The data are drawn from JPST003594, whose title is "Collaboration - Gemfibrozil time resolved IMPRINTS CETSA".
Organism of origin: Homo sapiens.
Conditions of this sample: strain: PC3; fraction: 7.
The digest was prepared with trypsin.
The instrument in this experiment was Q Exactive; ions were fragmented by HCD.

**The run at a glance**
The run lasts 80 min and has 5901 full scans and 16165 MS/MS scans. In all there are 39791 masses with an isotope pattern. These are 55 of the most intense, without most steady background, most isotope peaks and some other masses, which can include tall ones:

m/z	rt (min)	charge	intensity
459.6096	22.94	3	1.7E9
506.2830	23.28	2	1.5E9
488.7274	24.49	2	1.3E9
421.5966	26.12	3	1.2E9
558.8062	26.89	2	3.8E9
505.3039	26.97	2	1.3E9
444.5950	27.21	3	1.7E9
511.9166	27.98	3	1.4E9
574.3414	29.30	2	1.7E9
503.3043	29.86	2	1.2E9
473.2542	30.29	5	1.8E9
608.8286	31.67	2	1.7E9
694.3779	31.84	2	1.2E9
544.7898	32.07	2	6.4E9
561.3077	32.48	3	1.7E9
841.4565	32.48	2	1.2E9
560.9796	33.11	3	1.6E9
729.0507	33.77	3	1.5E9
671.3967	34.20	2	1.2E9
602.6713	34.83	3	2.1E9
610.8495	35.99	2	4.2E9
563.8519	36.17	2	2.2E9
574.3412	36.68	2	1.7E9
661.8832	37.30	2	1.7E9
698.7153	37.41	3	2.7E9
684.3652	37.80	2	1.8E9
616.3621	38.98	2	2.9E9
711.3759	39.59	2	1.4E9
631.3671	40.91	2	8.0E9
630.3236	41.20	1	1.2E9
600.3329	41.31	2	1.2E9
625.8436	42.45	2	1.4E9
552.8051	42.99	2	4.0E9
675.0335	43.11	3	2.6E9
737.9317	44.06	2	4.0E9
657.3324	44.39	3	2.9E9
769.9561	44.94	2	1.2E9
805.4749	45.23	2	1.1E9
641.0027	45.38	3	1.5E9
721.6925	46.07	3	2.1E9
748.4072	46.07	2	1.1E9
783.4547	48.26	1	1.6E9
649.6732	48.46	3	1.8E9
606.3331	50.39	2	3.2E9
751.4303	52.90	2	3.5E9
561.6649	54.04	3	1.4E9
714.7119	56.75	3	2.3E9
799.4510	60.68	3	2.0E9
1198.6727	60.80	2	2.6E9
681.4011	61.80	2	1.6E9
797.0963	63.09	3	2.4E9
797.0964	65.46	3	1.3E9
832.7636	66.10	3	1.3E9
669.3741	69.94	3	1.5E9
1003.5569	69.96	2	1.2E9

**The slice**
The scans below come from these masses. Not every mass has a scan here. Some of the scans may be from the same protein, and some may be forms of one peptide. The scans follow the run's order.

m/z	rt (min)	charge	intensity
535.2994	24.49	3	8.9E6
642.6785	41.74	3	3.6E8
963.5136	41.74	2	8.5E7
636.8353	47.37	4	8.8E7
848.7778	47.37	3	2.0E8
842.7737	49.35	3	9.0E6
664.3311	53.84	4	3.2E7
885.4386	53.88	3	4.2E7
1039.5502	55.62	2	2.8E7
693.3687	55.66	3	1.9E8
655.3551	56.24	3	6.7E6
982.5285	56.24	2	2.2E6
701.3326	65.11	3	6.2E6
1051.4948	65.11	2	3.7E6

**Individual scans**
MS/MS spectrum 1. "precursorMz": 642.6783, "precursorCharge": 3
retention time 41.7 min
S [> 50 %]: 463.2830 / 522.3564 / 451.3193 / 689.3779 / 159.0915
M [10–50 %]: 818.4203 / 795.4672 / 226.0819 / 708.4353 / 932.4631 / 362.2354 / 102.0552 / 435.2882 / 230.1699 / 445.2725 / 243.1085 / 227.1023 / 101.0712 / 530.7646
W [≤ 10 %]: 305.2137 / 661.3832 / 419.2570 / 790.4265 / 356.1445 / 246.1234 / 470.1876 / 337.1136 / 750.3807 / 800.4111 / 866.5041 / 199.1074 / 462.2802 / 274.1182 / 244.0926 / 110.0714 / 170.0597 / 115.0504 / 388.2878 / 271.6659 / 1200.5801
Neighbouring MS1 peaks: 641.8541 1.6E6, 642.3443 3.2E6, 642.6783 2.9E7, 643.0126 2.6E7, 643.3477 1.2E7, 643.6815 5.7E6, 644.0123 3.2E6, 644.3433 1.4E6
Fragment matches: 101.0712 is imm(Q); 102.0552 is imm(E); 159.0915 is imm(W); 199.1074 is TP internal; 226.0819 is EN-H2O internal; 227.1023 is PE internal; 243.1085 is NQ internal; 244.0926 is EN internal; 246.1234 is SW-CO internal; 274.1182 is SW internal; 305.2137 is intact tag; 356.1445 is PEE internal; 362.2354 is b1; 435.2882 is a2; 445.2725 is b2-H2O; 451.3193 is y1; 463.2830 is b2; 470.1876 is PEEN internal; 522.3564 is y2; 661.3832 is a4; 689.3779 is b4; 708.4353 is y3; 790.4265 is a5; 795.4672 is y4; 800.4111 is b5-H2O; 818.4203 is b5; 866.5041 is y5; 932.4631 is b6; 1200.5801 is b9-H2O
Likeliest peptide: [+304.2071]-GTPEENQASWAK[+304.2071]
Probability: 99%
Close rivals: -
From: Jupiter microtubule associated homolog 1 (JPT1, Q9UK76)

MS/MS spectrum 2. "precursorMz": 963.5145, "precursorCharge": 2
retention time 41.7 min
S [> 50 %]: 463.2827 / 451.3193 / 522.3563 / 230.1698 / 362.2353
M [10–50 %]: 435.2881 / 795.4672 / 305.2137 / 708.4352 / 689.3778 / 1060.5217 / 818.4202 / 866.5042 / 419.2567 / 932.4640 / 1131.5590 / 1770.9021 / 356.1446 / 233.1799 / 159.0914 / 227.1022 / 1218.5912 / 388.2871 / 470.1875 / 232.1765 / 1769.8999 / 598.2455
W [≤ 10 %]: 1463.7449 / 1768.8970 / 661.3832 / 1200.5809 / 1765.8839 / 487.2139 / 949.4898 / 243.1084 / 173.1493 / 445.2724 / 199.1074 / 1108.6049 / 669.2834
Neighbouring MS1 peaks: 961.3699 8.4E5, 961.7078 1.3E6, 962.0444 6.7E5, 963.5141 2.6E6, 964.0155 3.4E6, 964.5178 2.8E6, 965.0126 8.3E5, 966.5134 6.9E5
The same neutral mass as scan 1, in a different charge state and at about the same time. The peaks in common include scan 1's b4, b5, b6, y1, y2, y3, y4 and y5.
Fragment matches: 159.0914 is imm(W); 199.1074 is TP internal; 227.1022 is PE internal; 243.1084 is NQ internal; 305.2137 is intact tag; 356.1446 is PEE internal; 362.2353 is b1; 435.2881 is a2; 445.2724 is b2-H2O; 451.3193 is y1; 463.2827 is b2; 470.1875 is PEEN internal; 522.3563 is y2; 598.2455 is PEENQ internal; 661.3832 is a4; 669.2834 is PEENQA internal; 689.3778 is b4; 708.4352 is y3; 795.4672 is y4; 818.4202 is b5; 866.5042 is y5; 932.4640 is b6; 1060.5217 is b7; 1108.6049 is y7; 1131.5590 is b8; 1200.5809 is b9-H2O; 1218.5912 is b9; 1463.7449 is y10
Likeliest peptide: [+304.2071]-GTPEENQASWAK[+304.2071]
Probability: 99%
Close rivals: -
From: Jupiter microtubule associated homolog 1 (JPT1, Q9UK76)

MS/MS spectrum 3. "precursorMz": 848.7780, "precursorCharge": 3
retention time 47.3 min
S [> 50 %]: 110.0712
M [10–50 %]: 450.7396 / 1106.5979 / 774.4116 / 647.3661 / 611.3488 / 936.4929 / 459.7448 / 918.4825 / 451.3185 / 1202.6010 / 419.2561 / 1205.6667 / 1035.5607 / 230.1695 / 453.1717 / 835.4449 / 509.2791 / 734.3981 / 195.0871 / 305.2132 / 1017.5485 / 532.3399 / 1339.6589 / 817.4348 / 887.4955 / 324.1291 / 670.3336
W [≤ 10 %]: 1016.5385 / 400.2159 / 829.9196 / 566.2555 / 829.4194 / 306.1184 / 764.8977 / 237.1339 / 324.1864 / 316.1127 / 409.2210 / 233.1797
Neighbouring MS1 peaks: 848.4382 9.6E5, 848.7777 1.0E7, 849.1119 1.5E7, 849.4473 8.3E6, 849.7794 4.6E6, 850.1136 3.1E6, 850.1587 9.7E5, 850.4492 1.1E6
Fragment matches: 110.0712 is imm(H); 195.0871 is HG internal; 237.1339 is VH internal; 305.2132 is intact tag; 306.1184 is HGE-H2O internal; 316.1127 is GEE internal; 324.1291 is HGE internal; 419.2561 is b1; 451.3185 is y1; 453.1717 is HGEE internal; 532.3399 is b2; 611.3488 is y2; 647.3661 is b3; 670.3336 is y8 2+; 734.3981 is b4; 764.8977 is b12 2+; 774.4116 is y3; 817.4348 is b5-H2O; 829.4194 is b13 2+; 829.9196 is b13 2+ M+1; 835.4449 is b5; 887.4955 is y4; 918.4825 is b6-H2O; 936.4929 is b6; 1016.5385 is y5; 1017.5485 is b7-H2O; 1035.5607 is b7; 1106.5979 is b8; 1202.6010 is y7; 1205.6667 is b9; 1339.6589 is y8
Likeliest peptide: [+304.2071]-NLDSTTVAVHGEEIYC[+57.0215]K[+304.2071]
Probability: 99%
Close rivals: -
From: Cysteine and glycine-rich protein 1 (CSRP1, P21291)

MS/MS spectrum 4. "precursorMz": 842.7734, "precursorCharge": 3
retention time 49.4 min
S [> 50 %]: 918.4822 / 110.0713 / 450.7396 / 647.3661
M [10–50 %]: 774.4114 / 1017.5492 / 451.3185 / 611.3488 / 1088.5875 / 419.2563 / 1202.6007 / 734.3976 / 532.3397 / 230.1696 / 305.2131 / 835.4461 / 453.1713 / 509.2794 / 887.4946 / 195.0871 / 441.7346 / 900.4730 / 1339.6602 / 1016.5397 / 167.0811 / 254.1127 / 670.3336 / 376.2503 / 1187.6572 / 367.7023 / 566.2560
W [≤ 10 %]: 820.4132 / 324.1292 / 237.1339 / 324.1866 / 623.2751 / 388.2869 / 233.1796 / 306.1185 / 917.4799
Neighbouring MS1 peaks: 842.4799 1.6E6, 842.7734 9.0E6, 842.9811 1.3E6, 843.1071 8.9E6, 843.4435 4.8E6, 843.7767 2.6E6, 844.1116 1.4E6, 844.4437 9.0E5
Relative to scan 3, this peptide measures about 18.01 Da lighter. Shared peaks include that scan's y1, y2, y3, y4, y5, y7, y8 and y8 2+. Shifted by that mass, divided by the ion's charge: that scan's b6 to 918.4822, b7 to 1017.5492, b8 to 1088.5875, b9 to 1187.6572, b13 2+ to 820.4132.
Fragment matches: 110.0713 is imm(H); 195.0871 is HG internal; 237.1339 is VH internal; 305.2131 is intact tag; 306.1185 is HGE-H2O internal; 324.1292 is HGE internal; 419.2563 is b1; 451.3185 is y1; 453.1713 is HGEE internal; 532.3397 is b2; 611.3488 is y2; 647.3661 is b3; 670.3336 is y8 2+; 734.3976 is b4; 774.4114 is y3; 820.4132 is b13 2+; 835.4461 is b5; 887.4946 is y4; 900.4730 is b6-H2O; 918.4822 is b6; 1016.5397 is y5; 1017.5492 is b7; 1088.5875 is b8; 1187.6572 is b9; 1202.6007 is y7; 1339.6602 is y8
Likeliest peptide: [+304.2071]-NLDSTT[-18.0106]VAVHGEEIYC[+57.0215]K[+304.2071]
Probability: 85%
Close rivals: -
From: Cysteine and glycine-rich protein 1 (CSRP1, P21291)

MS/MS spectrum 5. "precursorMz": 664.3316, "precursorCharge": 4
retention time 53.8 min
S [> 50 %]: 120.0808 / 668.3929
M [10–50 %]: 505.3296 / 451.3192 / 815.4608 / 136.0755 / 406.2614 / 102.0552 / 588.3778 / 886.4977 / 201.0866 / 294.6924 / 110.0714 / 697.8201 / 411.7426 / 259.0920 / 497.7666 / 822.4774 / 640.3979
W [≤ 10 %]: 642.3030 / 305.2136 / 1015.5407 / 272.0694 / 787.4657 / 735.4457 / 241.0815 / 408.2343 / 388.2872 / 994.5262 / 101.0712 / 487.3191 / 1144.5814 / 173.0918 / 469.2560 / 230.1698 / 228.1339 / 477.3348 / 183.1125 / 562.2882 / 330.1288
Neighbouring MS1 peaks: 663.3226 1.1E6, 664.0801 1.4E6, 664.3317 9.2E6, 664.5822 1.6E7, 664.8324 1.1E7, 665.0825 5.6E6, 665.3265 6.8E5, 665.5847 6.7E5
Fragment matches: 101.0712 is imm(Q); 102.0552 is imm(E); 110.0714 is imm(H); 120.0808 is imm(F); 136.0755 is imm(Y); 173.0918 is AE-CO internal; 201.0866 is AE internal; 228.1339 is VQ internal; 241.0815 is EE-H2O internal; 259.0920 is EE internal; 294.6924 is y2 2+; 305.2136 is intact tag; 330.1288 is AEE internal; 406.2614 is b1; 411.7426 is y4 2+; 451.3192 is y1; 469.2560 is y5 2+; 477.3348 is a2; 487.3191 is b2-H2O; 497.7666 is y6 2+; 505.3296 is b2; 562.2882 is y7 2+; 588.3778 is y2; 640.3979 is a3; 642.3030 is y8 2+; 668.3929 is b3; 697.8201 is y9-NH3 2+; 735.4457 is y3; 787.4657 is a4; 815.4608 is b4; 822.4774 is y4; 886.4977 is b5; 994.5262 is y6; 1015.5407 is b6; 1144.5814 is b7
Likeliest peptide: [+304.2071]-TVYFAEEVQC[+57.0215]EGN[+0.9840]SFHK[+304.2071]
Probability: 99%
Close rivals: -
From: Cysteine and glycine-rich protein 1 (CSRP1, P21291)

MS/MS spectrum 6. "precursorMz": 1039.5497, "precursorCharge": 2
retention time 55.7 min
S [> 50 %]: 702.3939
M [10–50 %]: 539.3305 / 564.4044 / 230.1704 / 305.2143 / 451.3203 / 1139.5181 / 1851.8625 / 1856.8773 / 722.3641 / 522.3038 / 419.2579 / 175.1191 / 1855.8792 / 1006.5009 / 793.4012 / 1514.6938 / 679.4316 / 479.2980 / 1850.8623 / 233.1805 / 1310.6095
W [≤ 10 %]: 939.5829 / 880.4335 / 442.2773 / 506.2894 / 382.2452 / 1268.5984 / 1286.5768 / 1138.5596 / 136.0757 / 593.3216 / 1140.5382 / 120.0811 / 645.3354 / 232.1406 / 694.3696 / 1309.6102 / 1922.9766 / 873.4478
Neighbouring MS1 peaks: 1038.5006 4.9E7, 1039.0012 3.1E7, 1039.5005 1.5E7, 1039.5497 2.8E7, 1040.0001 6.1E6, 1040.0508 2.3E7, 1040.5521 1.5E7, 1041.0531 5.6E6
Fragment matches: 120.0811 is imm(F); 305.2143 is intact tag; 419.2579 is b1; 451.3203 is y1; 506.2894 is b2; 564.4044 is y2; 593.3216 is b3; 679.4316 is y3; 694.3696 is a4; 722.3641 is b4; 793.4012 is b5; 880.4335 is b6; 939.5829 is y5; 1139.5181 is b9; 1286.5768 is b10; 1514.6938 is b12
Likeliest peptide: [+304.2071]-NSSEASSGDFLDLK[+304.2071]
Probability: 99%
Close rivals: -
From: Jupiter microtubule associated homolog 1 (JPT1, Q9UK76)

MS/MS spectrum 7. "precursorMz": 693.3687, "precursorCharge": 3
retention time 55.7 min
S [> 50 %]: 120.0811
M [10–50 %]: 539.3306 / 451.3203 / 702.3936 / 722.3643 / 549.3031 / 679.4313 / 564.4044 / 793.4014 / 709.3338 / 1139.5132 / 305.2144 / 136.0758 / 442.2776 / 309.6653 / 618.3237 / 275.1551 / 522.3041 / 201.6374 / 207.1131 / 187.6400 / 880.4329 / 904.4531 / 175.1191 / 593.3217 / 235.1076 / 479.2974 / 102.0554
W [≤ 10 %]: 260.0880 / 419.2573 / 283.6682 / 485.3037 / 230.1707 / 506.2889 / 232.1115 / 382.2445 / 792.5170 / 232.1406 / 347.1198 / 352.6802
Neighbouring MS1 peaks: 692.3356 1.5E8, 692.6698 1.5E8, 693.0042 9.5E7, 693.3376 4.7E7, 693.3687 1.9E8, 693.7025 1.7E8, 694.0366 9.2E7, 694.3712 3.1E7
The same neutral mass as scan 6, at another charge and at about the same time. Recurring here: that scan's b3, b4, b5, b6, b9, y1, y2 and y3.
Fragment matches: 102.0554 is imm(E); 120.0811 is imm(F); 260.0880 is SGD internal; 305.2144 is intact tag; 347.1198 is SSGD internal; 419.2573 is b1; 451.3203 is y1; 506.2889 is b2; 564.4044 is y2; 593.3217 is b3; 679.4313 is y3; 722.3643 is b4; 792.5170 is y4; 793.4014 is b5; 880.4329 is b6; 1139.5132 is b9
Likeliest peptide: [+304.2071]-NSSEASSGDFLDLK[+304.2071]
Probability: 99%
Close rivals: -
From: Jupiter microtubule associated homolog 1 (JPT1, Q9UK76)

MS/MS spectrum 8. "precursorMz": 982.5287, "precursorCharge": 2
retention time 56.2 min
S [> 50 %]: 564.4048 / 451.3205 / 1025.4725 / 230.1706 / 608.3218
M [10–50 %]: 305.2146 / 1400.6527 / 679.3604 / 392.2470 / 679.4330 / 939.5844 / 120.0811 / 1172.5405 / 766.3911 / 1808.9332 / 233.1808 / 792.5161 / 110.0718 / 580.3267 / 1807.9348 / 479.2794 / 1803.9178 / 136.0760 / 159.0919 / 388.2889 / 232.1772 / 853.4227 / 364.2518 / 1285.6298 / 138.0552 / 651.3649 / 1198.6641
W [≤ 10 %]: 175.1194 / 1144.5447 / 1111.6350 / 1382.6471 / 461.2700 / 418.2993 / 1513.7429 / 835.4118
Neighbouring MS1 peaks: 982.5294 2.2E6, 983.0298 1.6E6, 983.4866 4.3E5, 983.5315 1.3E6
Compared with scan 7, this peptide measures about 114.04 Da lighter. Recurring here: that scan's y1, y2, y3 and y4. Shifted by that mass: that scan's b2 to 392.2470 (b1 here), b3 to 479.2794 (b2 here), b4 to 608.3218 (b3 here), b5 to 679.3604 (b4 here), b6 to 766.3911 (b5 here).
Fragment matches: 120.0811 is imm(F); 305.2146 is intact tag; 364.2518 is a1; 392.2470 is b1; 451.3205 is y1; 461.2700 is b2-H2O; 479.2794 is b2; 564.4048 is y2; 580.3267 is a3; 608.3218 is b3; 651.3649 is a4; 679.3604 is b4; 679.4330 is y3; 766.3911 is b5; 792.5161 is y4; 835.4118 is b6-H2O; 853.4227 is b6; 939.5844 is y5; 1025.4725 is b8; 1111.6350 is y7; 1144.5447 is a9; 1172.5405 is b9; 1198.6641 is y8; 1285.6298 is b10; 1382.6471 is b11-H2O; 1400.6527 is b11; 1513.7429 is b12
Likeliest peptide: [+304.2071]-SSEASSGDFLDLK[+304.2071]
Probability: 99%
Close rivals: -
From: Jupiter microtubule associated homolog 1 (JPT1, Q9UK76)

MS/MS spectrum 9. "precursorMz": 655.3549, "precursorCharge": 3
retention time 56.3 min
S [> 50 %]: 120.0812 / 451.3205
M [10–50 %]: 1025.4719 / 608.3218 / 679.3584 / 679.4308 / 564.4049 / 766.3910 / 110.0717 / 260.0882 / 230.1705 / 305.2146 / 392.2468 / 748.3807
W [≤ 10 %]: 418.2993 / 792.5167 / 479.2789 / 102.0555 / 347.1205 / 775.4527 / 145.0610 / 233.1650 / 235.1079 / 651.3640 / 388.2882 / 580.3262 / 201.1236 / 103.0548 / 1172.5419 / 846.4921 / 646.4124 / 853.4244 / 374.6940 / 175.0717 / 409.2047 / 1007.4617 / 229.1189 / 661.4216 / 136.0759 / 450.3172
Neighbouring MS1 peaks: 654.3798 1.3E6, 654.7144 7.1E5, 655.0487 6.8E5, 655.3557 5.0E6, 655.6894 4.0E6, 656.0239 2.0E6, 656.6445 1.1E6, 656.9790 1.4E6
Same neutral mass as scan 8, in a different charge state and at about the same time. The peaks in common include scan 8's b5, b6, b8, b9, y1, y2, y3 and y4.
Fragment matches: 102.0555 is imm(E); 120.0812 is imm(F); 145.0610 is SG internal; 175.0717 is SS internal; 201.1236 is LD-CO internal; 229.1189 is LD internal; 260.0882 is SGD internal; 305.2146 is intact tag; 347.1205 is SSGD internal; 392.2468 is b1; 451.3205 is y1; 479.2789 is b2; 564.4049 is y2; 580.3262 is a3; 608.3218 is b3; 651.3640 is a4; 661.4216 is y3-H2O; 679.3584 is b4; 679.4308 is y3; 748.3807 is b5-H2O; 766.3910 is b5; 792.5167 is y4; 853.4244 is b6; 1007.4617 is b8-H2O; 1025.4719 is b8; 1172.5419 is b9
Likeliest peptide: [+304.2071]-SSEASSGDFLDLK[+304.2071]
Probability: 99%
Close rivals: -
From: Jupiter microtubule associated homolog 1 (JPT1, Q9UK76)

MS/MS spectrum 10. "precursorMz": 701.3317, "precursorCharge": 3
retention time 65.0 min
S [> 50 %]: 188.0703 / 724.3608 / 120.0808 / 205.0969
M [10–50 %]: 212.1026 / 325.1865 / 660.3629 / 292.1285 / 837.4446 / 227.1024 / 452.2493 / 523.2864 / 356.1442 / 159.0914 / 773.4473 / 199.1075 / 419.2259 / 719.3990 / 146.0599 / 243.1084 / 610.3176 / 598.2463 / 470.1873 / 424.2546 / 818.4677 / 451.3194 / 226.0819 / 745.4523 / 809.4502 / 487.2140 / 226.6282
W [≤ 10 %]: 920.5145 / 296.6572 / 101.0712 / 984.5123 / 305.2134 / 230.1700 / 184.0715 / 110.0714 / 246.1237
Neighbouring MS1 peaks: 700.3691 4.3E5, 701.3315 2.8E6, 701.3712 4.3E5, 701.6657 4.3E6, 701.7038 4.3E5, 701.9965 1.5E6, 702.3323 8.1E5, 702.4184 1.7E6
Fragment matches: 101.0712 is imm(Q); 120.0808 is imm(F); 159.0914 is imm(W); 199.1075 is TP internal; 205.0969 is y1; 227.1024 is PE internal; 243.1084 is NQ internal; 292.1285 is y2; 305.2134 is intact tag; 356.1442 is PEE internal; 419.2259 is IFGT internal; 424.2546 is a1; 452.2493 is b1; 470.1873 is PEEN internal; 523.2864 is b2; 598.2463 is PEENQ internal; 610.3176 is b3; 660.3629 is b4-CH4SO; 724.3608 is b4; 773.4473 is b5-CH4SO; 809.4502 is a5; 837.4446 is b5; 920.5145 is b6-CH4SO; 984.5123 is b6
Likeliest peptide: [+304.2071]-M[+15.9949]ASNIFGTPEENQASW
Probability: 99%
Close rivals: -
From: Jupiter microtubule associated homolog 1 (JPT1, Q9UK76)

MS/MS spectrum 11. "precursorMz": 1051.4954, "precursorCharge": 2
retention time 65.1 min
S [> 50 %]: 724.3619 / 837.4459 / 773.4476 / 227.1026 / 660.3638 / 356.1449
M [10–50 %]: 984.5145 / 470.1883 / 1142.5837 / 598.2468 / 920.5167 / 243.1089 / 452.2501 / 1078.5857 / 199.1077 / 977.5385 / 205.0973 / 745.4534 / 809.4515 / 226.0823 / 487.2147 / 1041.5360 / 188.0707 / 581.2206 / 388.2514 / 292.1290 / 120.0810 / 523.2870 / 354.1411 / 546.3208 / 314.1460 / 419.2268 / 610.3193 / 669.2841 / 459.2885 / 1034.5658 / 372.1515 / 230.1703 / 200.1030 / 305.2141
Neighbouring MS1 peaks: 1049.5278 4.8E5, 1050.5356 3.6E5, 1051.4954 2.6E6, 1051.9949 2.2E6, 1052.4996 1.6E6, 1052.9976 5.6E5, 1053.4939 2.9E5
Same neutral mass as scan 10, at another charge and at about the same time. Recurring here: that scan's b1, b2, b3, b4, b5, b6, y1 and y2.
Fragment matches: 120.0810 is imm(F); 205.0973 is y1; 292.1290 is y2; 305.2141 is intact tag; 314.1460 is NQA internal; 354.1411 is ENQ-H2O internal; 356.1449 is PEE internal; 372.1515 is ENQ internal; 419.2268 is IFGT internal; 452.2501 is b1; 459.2885 is b2-CH4SO; 470.1883 is PEEN internal; 523.2870 is b2; 546.3208 is b3-CH4SO; 598.2468 is PEENQ internal; 610.3193 is b3; 660.3638 is b4-CH4SO; 669.2841 is PEENQA internal; 724.3619 is b4; 773.4476 is b5-CH4SO; 809.4515 is a5; 837.4459 is b5; 920.5167 is b6-CH4SO; 977.5385 is b7-CH4SO; 984.5145 is b6; 1041.5360 is b7; 1078.5857 is b8-CH4SO; 1142.5837 is b8
Likeliest peptide: [+304.2071]-M[+15.9949]ASNIFGTPEENQASW
Probability: 99%
Close rivals: -
From: Jupiter microtubule associated homolog 1 (JPT1, Q9UK76)

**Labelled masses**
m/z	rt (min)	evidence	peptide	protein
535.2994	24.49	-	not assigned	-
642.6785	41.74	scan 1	[+304.2071]-GTPEENQASWAK[+304.2071]	JPT1
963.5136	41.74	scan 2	[+304.2071]-GTPEENQASWAK[+304.2071]	JPT1
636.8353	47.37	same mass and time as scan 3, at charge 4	[+304.2071]-NLDSTTVAVHGEEIYC[+57.0215]K[+304.2071]	CSRP1
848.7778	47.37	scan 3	[+304.2071]-NLDSTTVAVHGEEIYC[+57.0215]K[+304.2071]	CSRP1
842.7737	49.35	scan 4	[+304.2071]-NLDSTT[-18.0106]VAVHGEEIYC[+57.0215]K[+304.2071]	CSRP1
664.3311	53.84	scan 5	[+304.2071]-TVYFAEEVQC[+57.0215]EGN[+0.9840]SFHK[+304.2071]	CSRP1
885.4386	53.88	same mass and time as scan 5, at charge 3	[+304.2071]-TVYFAEEVQC[+57.0215]EGN[+0.9840]SFHK[+304.2071]	CSRP1
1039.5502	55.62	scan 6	[+304.2071]-NSSEASSGDFLDLK[+304.2071]	JPT1
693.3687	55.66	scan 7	[+304.2071]-NSSEASSGDFLDLK[+304.2071]	JPT1
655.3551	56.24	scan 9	[+304.2071]-SSEASSGDFLDLK[+304.2071]	JPT1
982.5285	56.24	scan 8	[+304.2071]-SSEASSGDFLDLK[+304.2071]	JPT1
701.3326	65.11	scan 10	[+304.2071]-M[+15.9949]ASNIFGTPEENQASW	JPT1
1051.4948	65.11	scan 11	[+304.2071]-M[+15.9949]ASNIFGTPEENQASW	JPT1

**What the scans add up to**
- Scans 1, 2, 6, 7, 8, 9, 10 and 11: 4 peptides of Jupiter microtubule associated homolog 1 (JPT1, Q9UK76). These scans cover residues 47-64 and 86-99 of its 154 residues.
- Scans 3, 4 and 5: 2 peptides of Cysteine and glycine-rich protein 1 (CSRP1, P21291). These scans cover residues 16-32 and 43-59 of its 193 residues.